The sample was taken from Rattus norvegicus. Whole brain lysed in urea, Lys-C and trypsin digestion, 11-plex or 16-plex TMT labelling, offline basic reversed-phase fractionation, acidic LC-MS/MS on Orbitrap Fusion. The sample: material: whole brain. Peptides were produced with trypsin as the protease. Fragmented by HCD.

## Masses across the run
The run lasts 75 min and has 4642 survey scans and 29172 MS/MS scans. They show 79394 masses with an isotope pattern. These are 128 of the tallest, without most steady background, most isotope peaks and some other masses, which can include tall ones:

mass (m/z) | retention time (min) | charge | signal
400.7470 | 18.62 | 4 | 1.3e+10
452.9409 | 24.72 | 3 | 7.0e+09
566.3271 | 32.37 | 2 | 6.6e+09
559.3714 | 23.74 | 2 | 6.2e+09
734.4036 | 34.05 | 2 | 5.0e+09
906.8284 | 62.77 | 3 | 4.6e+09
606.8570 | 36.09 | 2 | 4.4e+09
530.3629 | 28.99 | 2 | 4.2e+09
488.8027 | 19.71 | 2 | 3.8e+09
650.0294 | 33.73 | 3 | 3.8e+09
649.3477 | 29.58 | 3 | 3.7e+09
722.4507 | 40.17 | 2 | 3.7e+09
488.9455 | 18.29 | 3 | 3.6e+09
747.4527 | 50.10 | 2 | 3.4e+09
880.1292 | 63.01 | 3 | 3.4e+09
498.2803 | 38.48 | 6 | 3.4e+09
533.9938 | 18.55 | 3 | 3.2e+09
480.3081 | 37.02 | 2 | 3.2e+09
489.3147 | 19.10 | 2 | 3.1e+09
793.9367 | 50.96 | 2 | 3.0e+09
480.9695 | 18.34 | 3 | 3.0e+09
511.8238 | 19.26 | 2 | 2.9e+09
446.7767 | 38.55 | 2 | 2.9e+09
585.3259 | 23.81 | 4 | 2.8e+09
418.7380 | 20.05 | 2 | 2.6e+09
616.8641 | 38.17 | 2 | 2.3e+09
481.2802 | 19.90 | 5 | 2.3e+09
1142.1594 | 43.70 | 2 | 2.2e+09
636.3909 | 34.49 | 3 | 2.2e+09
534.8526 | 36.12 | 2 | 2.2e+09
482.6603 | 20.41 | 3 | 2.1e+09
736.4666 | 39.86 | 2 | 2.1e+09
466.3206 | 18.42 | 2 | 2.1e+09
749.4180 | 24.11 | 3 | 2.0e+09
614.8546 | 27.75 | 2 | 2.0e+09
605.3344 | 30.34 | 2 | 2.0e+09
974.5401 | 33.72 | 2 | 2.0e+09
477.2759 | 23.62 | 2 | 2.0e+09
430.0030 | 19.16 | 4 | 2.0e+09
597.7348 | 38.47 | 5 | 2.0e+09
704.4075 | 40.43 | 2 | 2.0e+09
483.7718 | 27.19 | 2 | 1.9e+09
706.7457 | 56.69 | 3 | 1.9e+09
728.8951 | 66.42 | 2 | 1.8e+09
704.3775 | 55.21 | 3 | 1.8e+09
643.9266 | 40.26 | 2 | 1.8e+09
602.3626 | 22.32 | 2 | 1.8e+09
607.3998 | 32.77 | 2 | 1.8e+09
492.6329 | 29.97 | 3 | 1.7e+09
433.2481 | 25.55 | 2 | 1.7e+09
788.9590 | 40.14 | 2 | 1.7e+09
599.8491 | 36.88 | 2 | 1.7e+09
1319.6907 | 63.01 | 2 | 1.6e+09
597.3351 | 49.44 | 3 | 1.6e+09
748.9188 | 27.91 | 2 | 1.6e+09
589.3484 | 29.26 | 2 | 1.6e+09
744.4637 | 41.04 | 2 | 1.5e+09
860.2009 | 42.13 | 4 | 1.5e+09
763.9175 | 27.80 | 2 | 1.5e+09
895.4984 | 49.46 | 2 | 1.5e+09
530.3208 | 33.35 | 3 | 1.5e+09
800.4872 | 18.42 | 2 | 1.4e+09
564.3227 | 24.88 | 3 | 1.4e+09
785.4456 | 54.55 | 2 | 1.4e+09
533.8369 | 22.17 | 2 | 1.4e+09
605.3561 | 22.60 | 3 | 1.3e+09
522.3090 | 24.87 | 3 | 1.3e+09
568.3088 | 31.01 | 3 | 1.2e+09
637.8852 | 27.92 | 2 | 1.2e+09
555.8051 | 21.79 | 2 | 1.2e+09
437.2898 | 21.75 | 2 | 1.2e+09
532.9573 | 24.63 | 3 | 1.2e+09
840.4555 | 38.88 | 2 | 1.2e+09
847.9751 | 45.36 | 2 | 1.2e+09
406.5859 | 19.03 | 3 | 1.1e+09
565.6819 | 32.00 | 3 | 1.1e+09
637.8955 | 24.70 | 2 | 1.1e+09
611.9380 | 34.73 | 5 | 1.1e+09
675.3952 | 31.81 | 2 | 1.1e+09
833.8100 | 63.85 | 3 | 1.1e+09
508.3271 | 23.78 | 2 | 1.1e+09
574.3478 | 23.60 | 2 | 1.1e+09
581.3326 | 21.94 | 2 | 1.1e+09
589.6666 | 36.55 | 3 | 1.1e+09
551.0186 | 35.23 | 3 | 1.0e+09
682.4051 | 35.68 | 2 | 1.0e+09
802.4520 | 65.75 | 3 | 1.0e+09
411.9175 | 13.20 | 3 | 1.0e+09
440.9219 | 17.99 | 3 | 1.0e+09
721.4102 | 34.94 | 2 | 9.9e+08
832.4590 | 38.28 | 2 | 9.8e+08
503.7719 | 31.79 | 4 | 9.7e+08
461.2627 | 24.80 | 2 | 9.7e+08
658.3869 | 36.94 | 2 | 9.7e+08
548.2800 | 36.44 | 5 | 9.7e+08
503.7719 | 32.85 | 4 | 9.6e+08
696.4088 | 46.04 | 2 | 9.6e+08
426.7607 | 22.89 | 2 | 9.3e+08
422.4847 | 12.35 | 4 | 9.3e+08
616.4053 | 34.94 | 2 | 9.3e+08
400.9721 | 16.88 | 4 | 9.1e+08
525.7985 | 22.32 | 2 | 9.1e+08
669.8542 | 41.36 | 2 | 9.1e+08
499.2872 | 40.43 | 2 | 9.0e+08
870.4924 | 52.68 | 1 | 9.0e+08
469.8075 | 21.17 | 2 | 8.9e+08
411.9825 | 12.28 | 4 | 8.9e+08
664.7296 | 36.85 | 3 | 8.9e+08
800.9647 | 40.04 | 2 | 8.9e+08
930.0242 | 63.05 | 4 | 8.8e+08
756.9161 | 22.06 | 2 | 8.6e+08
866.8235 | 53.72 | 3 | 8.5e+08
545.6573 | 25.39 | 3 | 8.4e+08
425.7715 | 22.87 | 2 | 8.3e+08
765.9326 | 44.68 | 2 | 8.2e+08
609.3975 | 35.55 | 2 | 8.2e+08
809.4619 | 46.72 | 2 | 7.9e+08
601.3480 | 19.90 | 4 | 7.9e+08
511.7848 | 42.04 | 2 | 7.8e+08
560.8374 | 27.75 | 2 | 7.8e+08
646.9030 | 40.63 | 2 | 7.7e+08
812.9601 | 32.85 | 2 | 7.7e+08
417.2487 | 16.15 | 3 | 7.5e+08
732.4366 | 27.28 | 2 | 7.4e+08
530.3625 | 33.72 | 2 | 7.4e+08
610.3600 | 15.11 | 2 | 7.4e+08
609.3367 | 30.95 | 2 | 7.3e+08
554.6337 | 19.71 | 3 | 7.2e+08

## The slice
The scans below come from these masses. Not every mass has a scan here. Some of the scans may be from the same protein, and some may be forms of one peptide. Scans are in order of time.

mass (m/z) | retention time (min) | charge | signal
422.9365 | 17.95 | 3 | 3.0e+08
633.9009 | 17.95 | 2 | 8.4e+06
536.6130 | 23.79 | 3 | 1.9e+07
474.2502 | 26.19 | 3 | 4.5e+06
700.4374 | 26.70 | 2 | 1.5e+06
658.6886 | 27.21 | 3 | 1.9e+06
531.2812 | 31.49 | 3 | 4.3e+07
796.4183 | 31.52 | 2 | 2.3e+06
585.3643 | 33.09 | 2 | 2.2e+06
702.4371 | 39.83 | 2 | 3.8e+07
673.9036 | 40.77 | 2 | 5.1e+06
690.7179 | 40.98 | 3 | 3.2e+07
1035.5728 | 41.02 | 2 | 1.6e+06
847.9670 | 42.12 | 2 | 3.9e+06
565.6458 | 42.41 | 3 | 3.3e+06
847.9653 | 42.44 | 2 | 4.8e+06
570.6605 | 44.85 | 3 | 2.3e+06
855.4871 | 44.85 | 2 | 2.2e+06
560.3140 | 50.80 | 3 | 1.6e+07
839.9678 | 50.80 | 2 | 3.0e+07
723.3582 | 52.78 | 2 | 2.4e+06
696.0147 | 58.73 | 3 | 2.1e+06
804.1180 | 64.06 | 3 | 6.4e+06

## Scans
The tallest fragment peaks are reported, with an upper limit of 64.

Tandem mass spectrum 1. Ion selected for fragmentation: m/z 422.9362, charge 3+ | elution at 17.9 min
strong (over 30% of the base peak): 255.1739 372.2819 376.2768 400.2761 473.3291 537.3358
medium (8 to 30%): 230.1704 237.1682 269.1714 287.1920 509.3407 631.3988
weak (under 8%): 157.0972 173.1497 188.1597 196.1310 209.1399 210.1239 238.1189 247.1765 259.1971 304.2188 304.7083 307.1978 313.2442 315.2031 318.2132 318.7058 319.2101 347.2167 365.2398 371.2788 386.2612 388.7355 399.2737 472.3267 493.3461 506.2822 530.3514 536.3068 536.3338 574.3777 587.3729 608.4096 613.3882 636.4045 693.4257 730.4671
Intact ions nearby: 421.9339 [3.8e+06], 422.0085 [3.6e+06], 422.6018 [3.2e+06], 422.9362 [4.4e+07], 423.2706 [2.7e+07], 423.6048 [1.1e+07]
Marked peaks: [(157.0972, "internal VG"), (230.1704, "whole tag"), (237.1682, "y2 2+"), (259.1971, "a1"), (269.1714, "b3 2+"), (287.1920, "b1"), (307.1978, "y4-H2O 2+"), (318.7058, "b4 2+"), (347.2167, "b5 2+"), (372.2819, "a2"), (376.2768, "y1"), (388.7355, "b6-H2O 2+"), (400.2761, "b2"), (473.3291, "y2"), (509.3407, "a3"), (537.3358, "b3"), (574.3777, "y3"), (608.4096, "a4"), (613.3882, "y4-H2O"), (631.3988, "y4"), (636.4045, "b4"), (693.4257, "b5"), (730.4671, "y5")]
Candidate: (+229.16)-GLHVGTPK(+229.16) [secure, 99%]
Source protein: AP-3 complex subunit beta (Ap3b2, A0ABK0LE23)

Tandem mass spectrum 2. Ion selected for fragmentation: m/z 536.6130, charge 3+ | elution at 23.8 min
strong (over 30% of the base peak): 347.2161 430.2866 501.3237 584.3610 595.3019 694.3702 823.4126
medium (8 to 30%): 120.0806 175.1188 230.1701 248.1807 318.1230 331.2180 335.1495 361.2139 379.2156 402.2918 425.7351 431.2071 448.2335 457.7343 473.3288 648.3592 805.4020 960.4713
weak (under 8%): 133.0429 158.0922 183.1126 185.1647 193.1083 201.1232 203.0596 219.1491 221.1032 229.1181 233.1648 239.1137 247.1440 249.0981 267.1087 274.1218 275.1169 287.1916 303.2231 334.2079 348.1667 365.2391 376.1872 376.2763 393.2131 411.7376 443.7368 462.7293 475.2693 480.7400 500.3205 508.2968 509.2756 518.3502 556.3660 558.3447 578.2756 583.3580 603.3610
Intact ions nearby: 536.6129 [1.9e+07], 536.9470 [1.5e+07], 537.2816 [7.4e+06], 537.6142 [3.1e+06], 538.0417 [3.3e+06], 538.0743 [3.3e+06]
Marked peaks: [(120.0806, "imm. F"), (133.0429, "imm. C(cam)"), (158.0922, "y1-NH3"), (175.1188, "y1"), (201.1232, "internal EV-CO"), (219.1491, "internal VF-CO"), (229.1181, "internal EV"), (230.1701, "whole tag"), (239.1137, "internal HE-CO"), (247.1440, "internal VF"), (249.0981, "internal HE-H2O"), (267.1087, "internal HE"), (274.1218, "internal LC(+57.02)"), (303.2231, "a1"), (318.1230, "y2-NH3"), (331.2180, "b1"), (335.1495, "y2"), (376.1872, "internal EVF"), (393.2131, "b5 2+"), (402.2918, "a2"), (430.2866, "b2"), (431.2071, "y3-NH3"), (448.2335, "y3"), (457.7343, "b6 2+"), (473.3288, "a3"), (480.7400, "y7 2+"), (501.3237, "b3"), (578.2756, "y4-NH3"), (584.3610, "b4-CH4SO"), (595.3019, "y4"), (648.3592, "b4"), (694.3702, "y5"), (805.4020, "y6-H2O"), (823.4126, "y6"), (960.4713, "y7")]
Candidate: (+229.16)-TVAM(+15.99)HEVFLC(+57.02)R [secure, 99%]
Source protein: Sorting nexin (Snx6, F7FPM8)

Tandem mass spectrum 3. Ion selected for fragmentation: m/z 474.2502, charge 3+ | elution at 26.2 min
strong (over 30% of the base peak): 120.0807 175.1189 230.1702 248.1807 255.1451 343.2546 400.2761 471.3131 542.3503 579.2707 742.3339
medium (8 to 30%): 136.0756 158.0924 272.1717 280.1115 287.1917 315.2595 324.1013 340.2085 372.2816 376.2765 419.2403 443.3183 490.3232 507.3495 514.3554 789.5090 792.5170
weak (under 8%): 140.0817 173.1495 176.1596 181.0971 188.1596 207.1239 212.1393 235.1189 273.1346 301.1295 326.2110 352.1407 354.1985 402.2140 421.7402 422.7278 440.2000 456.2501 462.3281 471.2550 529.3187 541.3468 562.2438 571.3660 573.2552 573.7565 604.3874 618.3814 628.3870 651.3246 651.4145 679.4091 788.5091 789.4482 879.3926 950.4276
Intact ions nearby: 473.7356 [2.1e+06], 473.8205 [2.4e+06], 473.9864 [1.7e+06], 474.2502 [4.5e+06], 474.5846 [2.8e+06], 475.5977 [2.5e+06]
Marked peaks: [(120.0807, "imm. F"), (136.0756, "imm. Y"), (158.0924, "y1-NH3"), (175.1189, "y1"), (230.1702, "whole tag"), (255.1451, "y2-NH3"), (272.1717, "y2"), (273.1346, "internal HY-CO"), (287.1917, "b1"), (301.1295, "internal HY"), (324.1013, "internal YC(+57.02)"), (340.2085, "b5 2+"), (372.2816, "a2"), (400.2761, "b2"), (402.2140, "y3-NH3"), (419.2403, "y3"), (421.7402, "b6 2+"), (440.2000, "y6 2+"), (443.3183, "a3"), (471.3131, "b3"), (514.3554, "a4"), (542.3503, "b4"), (562.2438, "y4-NH3"), (579.2707, "y4"), (651.4145, "a5"), (679.4091, "b5"), (742.3339, "y5"), (879.3926, "y6"), (950.4276, "y7")]
Candidate: (+229.16)-GLAAHYC(+57.02)FPR [secure, 99%]
Source protein: a variant or close relative of AP-3 complex subunit beta (Ap3b2, A0ABK0LE23)

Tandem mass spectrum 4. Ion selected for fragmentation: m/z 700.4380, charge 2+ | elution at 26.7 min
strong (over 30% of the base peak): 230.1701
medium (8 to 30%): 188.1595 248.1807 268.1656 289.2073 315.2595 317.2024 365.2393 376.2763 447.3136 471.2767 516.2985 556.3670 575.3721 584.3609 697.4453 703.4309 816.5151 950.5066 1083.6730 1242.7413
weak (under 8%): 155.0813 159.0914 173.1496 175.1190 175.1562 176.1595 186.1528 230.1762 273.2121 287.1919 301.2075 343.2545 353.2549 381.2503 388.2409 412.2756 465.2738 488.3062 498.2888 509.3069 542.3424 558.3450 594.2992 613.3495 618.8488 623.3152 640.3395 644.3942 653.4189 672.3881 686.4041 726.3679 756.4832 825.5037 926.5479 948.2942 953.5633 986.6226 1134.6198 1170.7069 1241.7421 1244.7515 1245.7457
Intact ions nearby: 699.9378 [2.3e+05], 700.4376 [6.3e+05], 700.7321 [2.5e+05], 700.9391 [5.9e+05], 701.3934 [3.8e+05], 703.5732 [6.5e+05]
Marked peaks: [(230.1701, "whole tag"), (268.1656, "internal PGL"), (289.2073, "a1"), (317.2024, "b1"), (376.2763, "y1"), (381.2503, "internal PGLL"), (447.3136, "y2"), (471.2767, "b3"), (509.3069, "internal PGLLQ"), (542.3424, "y8 2+"), (556.3670, "a4"), (558.3450, "y3-NH3"), (575.3721, "y3"), (584.3609, "b4"), (686.4041, "y4-NH3"), (697.4453, "b5"), (703.4309, "y4"), (816.5151, "y5"), (825.5037, "b6"), (953.5633, "b7"), (986.6226, "y7"), (1083.6730, "y8")]
Candidate: (+229.16)-SPGLLQQAK(+229.16) [secure, 99%]
Source protein: Ring finger protein 213 (Rnf213, A0A8I6AKP6)

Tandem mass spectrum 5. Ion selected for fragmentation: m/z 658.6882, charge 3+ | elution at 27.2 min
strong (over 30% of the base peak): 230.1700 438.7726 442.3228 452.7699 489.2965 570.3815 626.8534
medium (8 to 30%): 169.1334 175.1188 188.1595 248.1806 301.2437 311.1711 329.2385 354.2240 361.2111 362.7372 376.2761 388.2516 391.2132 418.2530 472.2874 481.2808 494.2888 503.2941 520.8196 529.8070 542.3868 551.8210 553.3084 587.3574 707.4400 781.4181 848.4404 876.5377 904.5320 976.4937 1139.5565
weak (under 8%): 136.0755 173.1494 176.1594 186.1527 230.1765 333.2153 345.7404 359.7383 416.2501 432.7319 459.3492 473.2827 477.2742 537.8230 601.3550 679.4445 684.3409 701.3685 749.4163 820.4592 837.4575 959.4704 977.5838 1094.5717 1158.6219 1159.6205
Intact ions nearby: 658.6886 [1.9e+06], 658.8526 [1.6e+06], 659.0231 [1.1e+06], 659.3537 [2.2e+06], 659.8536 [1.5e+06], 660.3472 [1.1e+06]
Marked peaks: [(136.0755, "imm. Y"), (175.1188, "y1"), (230.1700, "whole tag"), (301.2437, "a1"), (329.2385, "b1"), (354.2240, "b4 2+"), (418.2530, "b5 2+"), (442.3228, "b2"), (473.2827, "y4"), (542.3868, "a3"), (570.3815, "b3"), (679.4445, "a4"), (684.3409, "y6-NH3"), (701.3685, "y6"), (707.4400, "b4"), (848.4404, "y7"), (959.4704, "y8-NH3"), (976.4937, "y8"), (1139.5565, "y9")]
Candidate: (+229.16)-VIQHQYQFNNLGQR [secure, 99%]
Source protein: Integrin subunit alpha D (Itgam, A0A0G2K4L8)

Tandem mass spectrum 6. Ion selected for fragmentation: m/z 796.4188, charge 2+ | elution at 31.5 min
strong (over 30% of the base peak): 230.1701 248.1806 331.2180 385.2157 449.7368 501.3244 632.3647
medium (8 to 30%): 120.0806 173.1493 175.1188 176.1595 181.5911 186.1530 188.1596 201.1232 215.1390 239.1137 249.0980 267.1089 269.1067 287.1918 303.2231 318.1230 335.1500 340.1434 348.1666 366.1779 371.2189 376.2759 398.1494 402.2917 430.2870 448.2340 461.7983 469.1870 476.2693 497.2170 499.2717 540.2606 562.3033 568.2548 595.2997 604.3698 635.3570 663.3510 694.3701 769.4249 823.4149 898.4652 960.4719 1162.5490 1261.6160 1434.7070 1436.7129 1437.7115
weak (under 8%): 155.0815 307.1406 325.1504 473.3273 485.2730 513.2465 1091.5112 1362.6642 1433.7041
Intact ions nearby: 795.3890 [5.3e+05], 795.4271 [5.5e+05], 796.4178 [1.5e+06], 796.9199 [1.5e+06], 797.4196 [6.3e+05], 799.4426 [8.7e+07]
Compared with scan 2, this peptide measures about 15.99 Da lighter. Recurring here: that scan's b3, y1, y2, y3, y4, y5, y6 and y7. Moved by the same mass, divided by the ion's charge: that scan's b4 to 632.3647, b5 2+ to 385.2157, b6 2+ to 449.7368.
Marked peaks: [(120.0806, "imm. F"), (175.1188, "y1"), (230.1701, "whole tag"), (239.1137, "internal HE-CO"), (249.0980, "internal HE-H2O"), (267.1089, "internal HE"), (269.1067, "internal MH"), (303.2231, "a1"), (318.1230, "y2-NH3"), (331.2180, "b1"), (335.1500, "y2"), (340.1434, "internal AMH"), (348.1666, "internal HEV-H2O"), (366.1779, "internal HEV"), (385.2157, "b5 2+"), (398.1494, "internal MHE"), (402.2917, "a2"), (430.2870, "b2"), (448.2340, "y3"), (449.7368, "b6 2+"), (469.1870, "internal AMHE"), (473.3273, "a3"), (497.2170, "internal MHEV"), (499.2717, "b7 2+"), (501.3244, "b3"), (513.2465, "internal HEVF"), (595.2997, "y4"), (604.3698, "a4"), (632.3647, "b4"), (694.3701, "y5"), (769.4249, "b5"), (823.4149, "y6"), (898.4652, "b6"), (960.4719, "y7"), (1091.5112, "y8"), (1162.5490, "y9"), (1261.6160, "y10")]
Candidate: (+229.16)-TVAMHEVFLC(+57.02)R [secure, 99%]
Source protein: Sorting nexin (Snx6, F7FPM8)

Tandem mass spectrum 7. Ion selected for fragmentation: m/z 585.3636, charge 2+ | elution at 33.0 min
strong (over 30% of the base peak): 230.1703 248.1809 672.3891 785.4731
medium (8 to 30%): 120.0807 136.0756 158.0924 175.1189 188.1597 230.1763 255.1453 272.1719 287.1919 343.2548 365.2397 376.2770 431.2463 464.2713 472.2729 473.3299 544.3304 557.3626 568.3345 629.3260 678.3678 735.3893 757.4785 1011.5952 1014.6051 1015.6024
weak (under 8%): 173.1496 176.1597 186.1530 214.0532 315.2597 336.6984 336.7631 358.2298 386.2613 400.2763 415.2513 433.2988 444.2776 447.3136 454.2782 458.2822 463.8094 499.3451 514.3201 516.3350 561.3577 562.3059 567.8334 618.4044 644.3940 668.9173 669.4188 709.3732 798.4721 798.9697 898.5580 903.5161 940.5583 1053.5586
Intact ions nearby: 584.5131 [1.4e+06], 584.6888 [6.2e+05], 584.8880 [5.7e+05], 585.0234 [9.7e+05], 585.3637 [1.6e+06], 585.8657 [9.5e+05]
Marked peaks: [(158.0924, "y1-NH3"), (175.1189, "y1"), (230.1703, "whole tag"), (255.1453, "y2-NH3"), (272.1719, "y2"), (287.1919, "b1"), (431.2463, "b3"), (516.3350, "a4"), (544.3304, "b4"), (644.3940, "a5"), (672.3891, "b5"), (757.4785, "a6"), (785.4731, "b6"), (898.5580, "b7")]
Candidate: (+229.16)-GSGLQLLPR [secure, 99%]
Source protein: F-box protein 10 (Fbxo10, A0ABK0LMG6)

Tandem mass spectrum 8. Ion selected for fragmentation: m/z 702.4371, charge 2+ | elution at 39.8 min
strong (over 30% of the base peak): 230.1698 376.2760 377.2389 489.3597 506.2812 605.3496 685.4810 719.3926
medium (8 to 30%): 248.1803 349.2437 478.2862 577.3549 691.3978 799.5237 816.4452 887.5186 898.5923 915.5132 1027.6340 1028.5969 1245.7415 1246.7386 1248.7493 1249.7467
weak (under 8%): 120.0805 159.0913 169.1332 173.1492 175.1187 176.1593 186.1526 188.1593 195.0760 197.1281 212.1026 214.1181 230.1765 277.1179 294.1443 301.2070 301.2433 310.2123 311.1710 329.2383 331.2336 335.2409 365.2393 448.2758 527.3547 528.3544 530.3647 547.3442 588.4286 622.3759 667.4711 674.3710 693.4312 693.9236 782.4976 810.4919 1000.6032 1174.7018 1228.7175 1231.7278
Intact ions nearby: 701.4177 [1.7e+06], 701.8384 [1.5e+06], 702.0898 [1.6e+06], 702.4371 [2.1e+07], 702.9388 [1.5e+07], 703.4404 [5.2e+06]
Marked peaks: [(120.0805, "imm. F"), (169.1332, "internal PV-CO"), (197.1281, "internal PV"), (212.1026, "internal NP"), (214.1181, "internal VN"), (230.1698, "whole tag"), (310.2123, "internal PVL"), (311.1710, "internal VNP"), (349.2437, "a1"), (376.2760, "y1"), (377.2389, "b1"), (478.2862, "a2"), (489.3597, "y2"), (506.2812, "b2"), (577.3549, "a3"), (588.4286, "y3"), (605.3496, "b3"), (667.4711, "y4-H2O"), (685.4810, "y4"), (691.3978, "a4"), (693.4312, "precursor-H2O 2+"), (693.9236, "precursor-NH3 2+"), (719.3926, "b4"), (782.4976, "y5-NH3"), (799.5237, "y5"), (816.4452, "b5"), (887.5186, "a6"), (898.5923, "y6"), (915.5132, "b6"), (1000.6032, "a7"), (1027.6340, "y7"), (1028.5969, "b7")]
Candidate: (+229.16)-FEVNPVLK(+229.16) [secure, 99%]
Source protein: CTP synthase (Ctps1, A0ABK0L143)

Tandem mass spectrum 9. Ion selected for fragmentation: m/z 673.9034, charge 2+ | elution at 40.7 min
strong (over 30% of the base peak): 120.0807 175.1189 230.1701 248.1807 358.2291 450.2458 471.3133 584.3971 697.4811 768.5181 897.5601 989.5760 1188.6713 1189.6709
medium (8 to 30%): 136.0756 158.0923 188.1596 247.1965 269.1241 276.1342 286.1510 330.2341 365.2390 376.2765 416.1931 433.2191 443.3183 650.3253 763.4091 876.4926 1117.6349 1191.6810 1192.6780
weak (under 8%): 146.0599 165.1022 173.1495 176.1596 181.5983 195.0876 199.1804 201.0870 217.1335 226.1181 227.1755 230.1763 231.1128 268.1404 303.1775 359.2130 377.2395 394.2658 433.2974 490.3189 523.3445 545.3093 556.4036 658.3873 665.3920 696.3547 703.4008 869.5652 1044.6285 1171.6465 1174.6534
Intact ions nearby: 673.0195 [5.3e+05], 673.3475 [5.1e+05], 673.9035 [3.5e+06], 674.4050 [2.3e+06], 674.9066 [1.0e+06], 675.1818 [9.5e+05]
Marked peaks: [(120.0807, "imm. F"), (158.0923, "y1-NH3"), (175.1189, "y1"), (199.1804, "internal IL-CO"), (201.0870, "internal AE"), (227.1755, "internal IL"), (230.1701, "whole tag"), (276.1342, "internal FQ"), (286.1510, "y2-NH3"), (303.1775, "y2"), (330.2341, "a1"), (358.2291, "b1"), (433.2191, "y3-NH3"), (443.3183, "a2"), (450.2458, "y3"), (471.3133, "b2"), (556.4036, "a3"), (584.3971, "b3"), (650.3253, "y5"), (665.3920, "precursor-NH3 2+"), (697.4811, "b4"), (763.4091, "y6"), (768.5181, "b5"), (869.5652, "a6"), (876.4926, "y7"), (897.5601, "b6"), (989.5760, "y8"), (1044.6285, "b7")]
Candidate: (+229.16)-QILIAEFQR [secure, 99%]
Source protein: Histone deacetylase 4 (Hdac4, Q99P99)

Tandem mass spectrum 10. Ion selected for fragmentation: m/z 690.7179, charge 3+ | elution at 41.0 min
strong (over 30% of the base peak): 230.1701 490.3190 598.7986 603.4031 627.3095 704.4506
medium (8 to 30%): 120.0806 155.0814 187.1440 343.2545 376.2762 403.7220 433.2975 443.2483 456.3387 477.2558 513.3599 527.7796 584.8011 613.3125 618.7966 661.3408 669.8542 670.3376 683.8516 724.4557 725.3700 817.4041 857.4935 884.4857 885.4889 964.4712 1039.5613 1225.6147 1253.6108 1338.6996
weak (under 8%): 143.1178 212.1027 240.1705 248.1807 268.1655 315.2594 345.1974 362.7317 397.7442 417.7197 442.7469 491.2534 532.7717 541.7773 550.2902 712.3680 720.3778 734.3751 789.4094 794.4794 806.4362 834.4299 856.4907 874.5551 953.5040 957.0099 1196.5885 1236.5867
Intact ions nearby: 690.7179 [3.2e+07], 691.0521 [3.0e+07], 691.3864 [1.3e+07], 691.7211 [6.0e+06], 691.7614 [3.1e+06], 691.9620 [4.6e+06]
Marked peaks: [(120.0806, "imm. F"), (230.1701, "whole tag"), (345.1974, "b1"), (376.2762, "y1"), (417.7197, "b5 2+"), (433.2975, "y2"), (490.3190, "y3"), (491.2534, "b6 2+"), (532.7717, "b7-H2O 2+"), (541.7773, "b7 2+"), (598.7986, "b8 2+"), (603.4031, "y4"), (613.3125, "b3-NH3"), (618.7966, "b9-NH3 2+"), (627.3095, "b9 2+"), (670.3376, "b4-NH3"), (683.8516, "b10 2+"), (704.4506, "y5"), (725.3700, "b11-H2O 2+"), (734.3751, "b11 2+"), (806.4362, "a5"), (817.4041, "b5-NH3"), (834.4299, "b5"), (874.5551, "y7"), (964.4712, "b6-NH3"), (1196.5885, "b8"), (1225.6147, "a9"), (1236.5867, "b9-NH3"), (1253.6108, "b9")]
Candidate: (+229.16)-DREGFFTNGLTLGGK(+229.16) [secure, 99%]
Source protein: Profilin-2 (Pfn2, Q9EPC6)

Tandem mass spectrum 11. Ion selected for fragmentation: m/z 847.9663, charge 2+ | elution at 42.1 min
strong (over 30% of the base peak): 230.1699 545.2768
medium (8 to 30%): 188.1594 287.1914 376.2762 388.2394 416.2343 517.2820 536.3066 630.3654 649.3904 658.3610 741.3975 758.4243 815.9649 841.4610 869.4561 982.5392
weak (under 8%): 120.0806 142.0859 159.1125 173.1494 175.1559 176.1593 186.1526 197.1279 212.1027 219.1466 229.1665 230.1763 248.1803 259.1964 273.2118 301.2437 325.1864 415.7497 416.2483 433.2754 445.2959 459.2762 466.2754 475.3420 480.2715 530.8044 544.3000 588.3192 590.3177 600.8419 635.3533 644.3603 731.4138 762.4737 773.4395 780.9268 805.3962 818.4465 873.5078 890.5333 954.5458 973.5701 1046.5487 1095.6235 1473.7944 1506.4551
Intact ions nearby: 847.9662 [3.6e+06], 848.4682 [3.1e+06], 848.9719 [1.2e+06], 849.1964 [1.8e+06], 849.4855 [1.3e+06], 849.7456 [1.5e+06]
Marked peaks: [(230.1699, "whole tag"), (259.1964, "a1"), (287.1914, "b1"), (376.2762, "y1"), (388.2394, "a2"), (416.2343, "b2"), (517.2820, "a3"), (536.3066, "y2"), (545.2768, "b3"), (630.3654, "a4"), (649.3904, "y3"), (658.3610, "b4"), (741.3975, "b5-CH4SO"), (762.4737, "y4"), (805.3962, "b5"), (815.9649, "precursor-CH4SO 2+"), (869.4561, "b6-CH4SO"), (873.5078, "y5-NH3"), (890.5333, "y5"), (973.5701, "y6-CH4SO"), (982.5392, "b7-CH4SO"), (1046.5487, "b7"), (1095.6235, "b8-CH4SO")]
Candidate: (+229.16)-GEELM(+15.99)QILC(+57.02)K(+229.16) [secure, 99%]
Source protein: CD34 antigen (Predicted) (Cd34, A0A0G2K983)

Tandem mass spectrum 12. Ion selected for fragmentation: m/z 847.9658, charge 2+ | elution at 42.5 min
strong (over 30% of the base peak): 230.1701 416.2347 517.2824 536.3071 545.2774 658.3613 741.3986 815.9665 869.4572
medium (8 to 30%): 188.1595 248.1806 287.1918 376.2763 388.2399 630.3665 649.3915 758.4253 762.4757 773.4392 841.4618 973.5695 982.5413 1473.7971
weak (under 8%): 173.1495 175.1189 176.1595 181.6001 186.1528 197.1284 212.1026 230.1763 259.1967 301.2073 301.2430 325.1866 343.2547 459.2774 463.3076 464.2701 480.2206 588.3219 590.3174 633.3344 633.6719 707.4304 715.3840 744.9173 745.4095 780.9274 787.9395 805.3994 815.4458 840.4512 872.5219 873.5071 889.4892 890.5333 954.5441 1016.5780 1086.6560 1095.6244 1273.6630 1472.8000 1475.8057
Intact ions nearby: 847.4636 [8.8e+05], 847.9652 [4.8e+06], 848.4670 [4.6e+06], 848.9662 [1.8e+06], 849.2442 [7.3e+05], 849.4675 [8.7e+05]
The same precursor as scan 11 and at about the same time. Shared peaks include scan 11's b3, b4, b5, y1, y2, y3, y4 and y5.
Marked peaks: [(230.1701, "whole tag"), (259.1967, "a1"), (287.1918, "b1"), (376.2763, "y1"), (388.2399, "a2"), (416.2347, "b2"), (517.2824, "a3"), (536.3071, "y2"), (545.2774, "b3"), (630.3665, "a4"), (649.3915, "y3"), (658.3613, "b4"), (741.3986, "b5-CH4SO"), (762.4757, "y4"), (805.3994, "b5"), (815.9665, "precursor-CH4SO 2+"), (869.4572, "b6-CH4SO"), (873.5071, "y5-NH3"), (890.5333, "y5"), (973.5695, "y6-CH4SO"), (982.5413, "b7-CH4SO"), (1086.6560, "y7-CH4SO"), (1095.6244, "b8-CH4SO")]
Candidate: (+229.16)-GEELM(+15.99)QILC(+57.02)K(+229.16) [secure, 99%]
Source protein: CD34 antigen (Predicted) (Cd34, A0A0G2K983)

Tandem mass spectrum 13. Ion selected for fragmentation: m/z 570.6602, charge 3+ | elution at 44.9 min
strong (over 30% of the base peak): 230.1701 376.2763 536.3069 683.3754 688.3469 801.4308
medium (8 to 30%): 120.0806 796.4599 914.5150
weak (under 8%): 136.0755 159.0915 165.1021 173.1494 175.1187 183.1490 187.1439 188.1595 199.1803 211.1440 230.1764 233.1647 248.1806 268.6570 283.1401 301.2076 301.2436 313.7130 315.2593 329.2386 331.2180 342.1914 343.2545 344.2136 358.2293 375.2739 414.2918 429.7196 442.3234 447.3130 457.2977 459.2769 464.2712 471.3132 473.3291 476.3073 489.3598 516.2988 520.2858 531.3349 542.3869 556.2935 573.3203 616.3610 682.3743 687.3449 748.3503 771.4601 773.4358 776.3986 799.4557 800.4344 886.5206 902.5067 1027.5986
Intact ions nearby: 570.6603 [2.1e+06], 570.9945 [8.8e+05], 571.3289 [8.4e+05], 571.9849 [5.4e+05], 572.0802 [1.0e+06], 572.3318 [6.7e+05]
Marked peaks: [(120.0806, "imm. F"), (230.1701, "whole tag"), (268.6570, "y2 2+"), (331.2180, "b1"), (342.1914, "y3 2+"), (376.2763, "y1"), (459.2769, "b2"), (516.2988, "b3"), (536.3069, "y2"), (556.2935, "b4-NH3"), (573.3203, "b4"), (683.3754, "y3"), (688.3469, "b5"), (773.4358, "a6"), (796.4599, "y4"), (801.4308, "b6"), (886.5206, "a7"), (914.5150, "b7"), (1027.5986, "b8")]
Candidate: (+229.16)-TQGGDILLFC(+57.02)K(+229.16) [secure, 99%]
Source protein: Phospholipid-transporting ATPase (Atp11c, D3ZFC5)

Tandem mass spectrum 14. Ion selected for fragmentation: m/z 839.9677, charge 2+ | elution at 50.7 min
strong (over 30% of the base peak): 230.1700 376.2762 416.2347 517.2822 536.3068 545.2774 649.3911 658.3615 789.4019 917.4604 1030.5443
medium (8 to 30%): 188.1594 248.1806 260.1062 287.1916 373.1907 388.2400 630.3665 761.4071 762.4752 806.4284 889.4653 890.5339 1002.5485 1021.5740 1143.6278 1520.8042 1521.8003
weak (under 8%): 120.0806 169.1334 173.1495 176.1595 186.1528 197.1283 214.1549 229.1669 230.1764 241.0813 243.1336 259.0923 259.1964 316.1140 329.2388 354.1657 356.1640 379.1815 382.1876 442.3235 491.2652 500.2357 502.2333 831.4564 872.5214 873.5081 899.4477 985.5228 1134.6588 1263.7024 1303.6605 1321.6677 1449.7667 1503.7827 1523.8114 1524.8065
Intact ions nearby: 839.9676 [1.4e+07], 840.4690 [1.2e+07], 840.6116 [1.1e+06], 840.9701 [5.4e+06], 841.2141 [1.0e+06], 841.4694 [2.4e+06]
Compared with scan 12, this peptide measures about 16.00 Da lighter. Shared peaks include that scan's b2, b3, b4, y1, y2, y3, y4 and y5. Shifted by that mass: scan 12's b5 to 789.4019.
Marked peaks: [(230.1700, "whole tag"), (241.0813, "internal EE-H2O"), (243.1336, "internal EL"), (259.0923, "internal EE"), (259.1964, "a1"), (260.1062, "internal MQ"), (287.1916, "b1"), (373.1907, "internal LMQ"), (376.2762, "y1"), (388.2400, "a2"), (416.2347, "b2"), (502.2333, "internal ELMQ"), (517.2822, "a3"), (536.3068, "y2"), (545.2774, "b3"), (630.3665, "a4"), (649.3911, "y3"), (658.3615, "b4"), (761.4071, "a5"), (762.4752, "y4"), (789.4019, "b5"), (831.4564, "precursor-NH3 2+"), (873.5081, "y5-NH3"), (889.4653, "a6"), (890.5339, "y5"), (899.4477, "b6-H2O"), (917.4604, "b6"), (1002.5485, "a7"), (1021.5740, "y6"), (1030.5443, "b7"), (1134.6588, "y7"), (1143.6278, "b8"), (1263.7024, "y8"), (1303.6605, "b9")]
Candidate: (+229.16)-GEELMQILC(+57.02)K(+229.16) [secure, 99%]
Source protein: CD34 antigen (Predicted) (Cd34, A0A0G2K983)

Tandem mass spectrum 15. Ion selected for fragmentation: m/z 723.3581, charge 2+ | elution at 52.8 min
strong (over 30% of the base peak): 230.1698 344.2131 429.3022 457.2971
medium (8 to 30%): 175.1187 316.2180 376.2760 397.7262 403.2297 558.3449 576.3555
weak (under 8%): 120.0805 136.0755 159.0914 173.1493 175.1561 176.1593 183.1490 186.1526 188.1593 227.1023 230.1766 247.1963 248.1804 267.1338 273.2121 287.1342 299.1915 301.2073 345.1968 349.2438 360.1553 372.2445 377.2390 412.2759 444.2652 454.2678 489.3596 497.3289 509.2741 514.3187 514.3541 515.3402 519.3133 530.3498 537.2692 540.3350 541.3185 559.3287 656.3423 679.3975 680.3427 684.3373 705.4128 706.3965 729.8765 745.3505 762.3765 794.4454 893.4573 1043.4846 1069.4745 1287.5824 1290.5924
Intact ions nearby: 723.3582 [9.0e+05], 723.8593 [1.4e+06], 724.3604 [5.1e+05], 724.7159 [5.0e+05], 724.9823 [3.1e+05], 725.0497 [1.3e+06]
Marked peaks: [(120.0805, "imm. F"), (175.1187, "y1"), (230.1698, "whole tag"), (287.1342, "y2-NH3"), (349.2438, "a1"), (377.2390, "b1"), (403.2297, "y3"), (509.2741, "a2"), (537.2692, "b2"), (656.3423, "a3"), (684.3373, "b3"), (745.3505, "y6-NH3"), (762.3765, "y6"), (1043.4846, "b6"), (1069.4745, "y8")]
Candidate: (+229.16)-FC(+57.02)FPFDVER [probable, 90%]
Source protein: DENN domain containing 1B (Dennd1b, A0A8I6G9D3)

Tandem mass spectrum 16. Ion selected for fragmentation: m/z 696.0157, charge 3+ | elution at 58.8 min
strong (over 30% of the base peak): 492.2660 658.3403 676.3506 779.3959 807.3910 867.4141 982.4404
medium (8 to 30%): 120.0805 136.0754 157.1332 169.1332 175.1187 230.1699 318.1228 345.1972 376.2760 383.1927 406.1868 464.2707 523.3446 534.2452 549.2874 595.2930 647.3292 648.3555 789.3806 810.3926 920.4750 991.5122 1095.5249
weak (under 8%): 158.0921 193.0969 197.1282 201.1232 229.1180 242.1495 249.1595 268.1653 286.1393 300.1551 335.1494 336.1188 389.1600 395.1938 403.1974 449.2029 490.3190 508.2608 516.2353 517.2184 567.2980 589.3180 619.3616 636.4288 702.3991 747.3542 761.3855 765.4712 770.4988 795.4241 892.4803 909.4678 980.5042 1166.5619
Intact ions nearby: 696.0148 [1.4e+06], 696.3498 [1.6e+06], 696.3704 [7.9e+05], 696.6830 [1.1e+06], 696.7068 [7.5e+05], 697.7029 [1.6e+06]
Marked peaks: [(120.0805, "imm. F"), (136.0754, "imm. Y"), (158.0921, "y1-NH3"), (175.1187, "y1"), (201.1232, "internal LD-CO"), (229.1180, "internal LD"), (230.1699, "whole tag"), (242.1495, "internal IQ"), (286.1393, "internal LDG"), (300.1551, "internal ALD"), (318.1228, "y2-NH3"), (335.1494, "y2"), (336.1188, "internal DGY"), (345.1972, "b1"), (389.1600, "y3-NH3"), (406.1868, "y3"), (449.2029, "internal LDGY"), (464.2707, "a2"), (492.2660, "b2"), (516.2353, "y4-H2O"), (517.2184, "y4-NH3"), (534.2452, "y4"), (589.3180, "b3"), (647.3292, "y5"), (648.3555, "a4"), (658.3403, "b4-H2O"), (676.3506, "b4"), (779.3959, "a5"), (789.3806, "b5-H2O"), (807.3910, "b5"), (810.3926, "y6"), (867.4141, "y7"), (892.4803, "a6"), (920.4750, "b6"), (982.4404, "y8"), (991.5122, "b7"), (1095.5249, "y9"), (1166.5619, "y10")]
Candidate: (+229.16)-DFPSMLALDGYIQAC(+57.02)R [secure, 99%]
Source protein: Claudin 10 (Predicted), isoform CRA_a (Cldn10, A6HUG9)

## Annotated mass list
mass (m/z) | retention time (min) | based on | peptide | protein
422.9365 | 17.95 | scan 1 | (+229.16)-GLHVGTPK(+229.16) | Ap3b2
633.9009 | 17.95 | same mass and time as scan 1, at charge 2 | (+229.16)-GLHVGTPK(+229.16) | Ap3b2
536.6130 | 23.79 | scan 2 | (+229.16)-TVAM(+15.99)HEVFLC(+57.02)R | Snx6
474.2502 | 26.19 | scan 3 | (+229.16)-GLAAHYC(+57.02)FPR | a variant or close relative of Ap3b2
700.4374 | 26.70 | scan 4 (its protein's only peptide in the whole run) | (+229.16)-SPGLLQQAK(+229.16) | Rnf213 (rests on one peptide)
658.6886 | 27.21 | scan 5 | (+229.16)-VIQHQYQFNNLGQR | Itgam
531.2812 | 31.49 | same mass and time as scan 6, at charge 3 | (+229.16)-TVAMHEVFLC(+57.02)R | Snx6
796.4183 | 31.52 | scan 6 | (+229.16)-TVAMHEVFLC(+57.02)R | Snx6
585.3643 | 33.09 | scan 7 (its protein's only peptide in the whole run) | (+229.16)-GSGLQLLPR | Fbxo10 (rests on one peptide)
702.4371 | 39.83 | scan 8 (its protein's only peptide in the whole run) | (+229.16)-FEVNPVLK(+229.16) | Ctps1 (rests on one peptide)
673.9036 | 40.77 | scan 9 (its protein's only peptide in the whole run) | (+229.16)-QILIAEFQR | Hdac4 (rests on one peptide)
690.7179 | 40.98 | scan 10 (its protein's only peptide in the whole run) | (+229.16)-DREGFFTNGLTLGGK(+229.16) | Pfn2 (rests on one peptide)
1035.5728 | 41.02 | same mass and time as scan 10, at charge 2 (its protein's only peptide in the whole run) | (+229.16)-DREGFFTNGLTLGGK(+229.16) | Pfn2 (rests on one peptide)
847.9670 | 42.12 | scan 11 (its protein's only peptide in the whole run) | (+229.16)-GEELM(+15.99)QILC(+57.02)K(+229.16) | Cd34 (rests on one peptide)
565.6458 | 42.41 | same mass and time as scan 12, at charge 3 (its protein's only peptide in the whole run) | (+229.16)-GEELM(+15.99)QILC(+57.02)K(+229.16) | Cd34 (rests on one peptide)
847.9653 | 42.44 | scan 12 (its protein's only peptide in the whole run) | (+229.16)-GEELM(+15.99)QILC(+57.02)K(+229.16) | Cd34 (rests on one peptide)
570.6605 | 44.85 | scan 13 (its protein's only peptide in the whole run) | (+229.16)-TQGGDILLFC(+57.02)K(+229.16) | Atp11c (rests on one peptide)
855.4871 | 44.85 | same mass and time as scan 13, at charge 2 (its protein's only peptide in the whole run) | (+229.16)-TQGGDILLFC(+57.02)K(+229.16) | Atp11c (rests on one peptide)
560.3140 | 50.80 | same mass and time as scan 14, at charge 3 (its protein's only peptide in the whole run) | (+229.16)-GEELMQILC(+57.02)K(+229.16) | Cd34 (rests on one peptide)
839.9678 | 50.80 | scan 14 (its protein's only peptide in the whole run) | (+229.16)-GEELMQILC(+57.02)K(+229.16) | Cd34 (rests on one peptide)
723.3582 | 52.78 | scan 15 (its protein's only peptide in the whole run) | (+229.16)-FC(+57.02)FPFDVER | Dennd1b (rests on one peptide)
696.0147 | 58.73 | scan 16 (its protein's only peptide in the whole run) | (+229.16)-DFPSMLALDGYIQAC(+57.02)R | Cldn10 (rests on one peptide)
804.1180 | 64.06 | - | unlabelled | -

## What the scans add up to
- Scans 1 and 3: 2 peptides of AP-3 complex subunit beta (Ap3b2, A0ABK0LE23) or of its close relatives.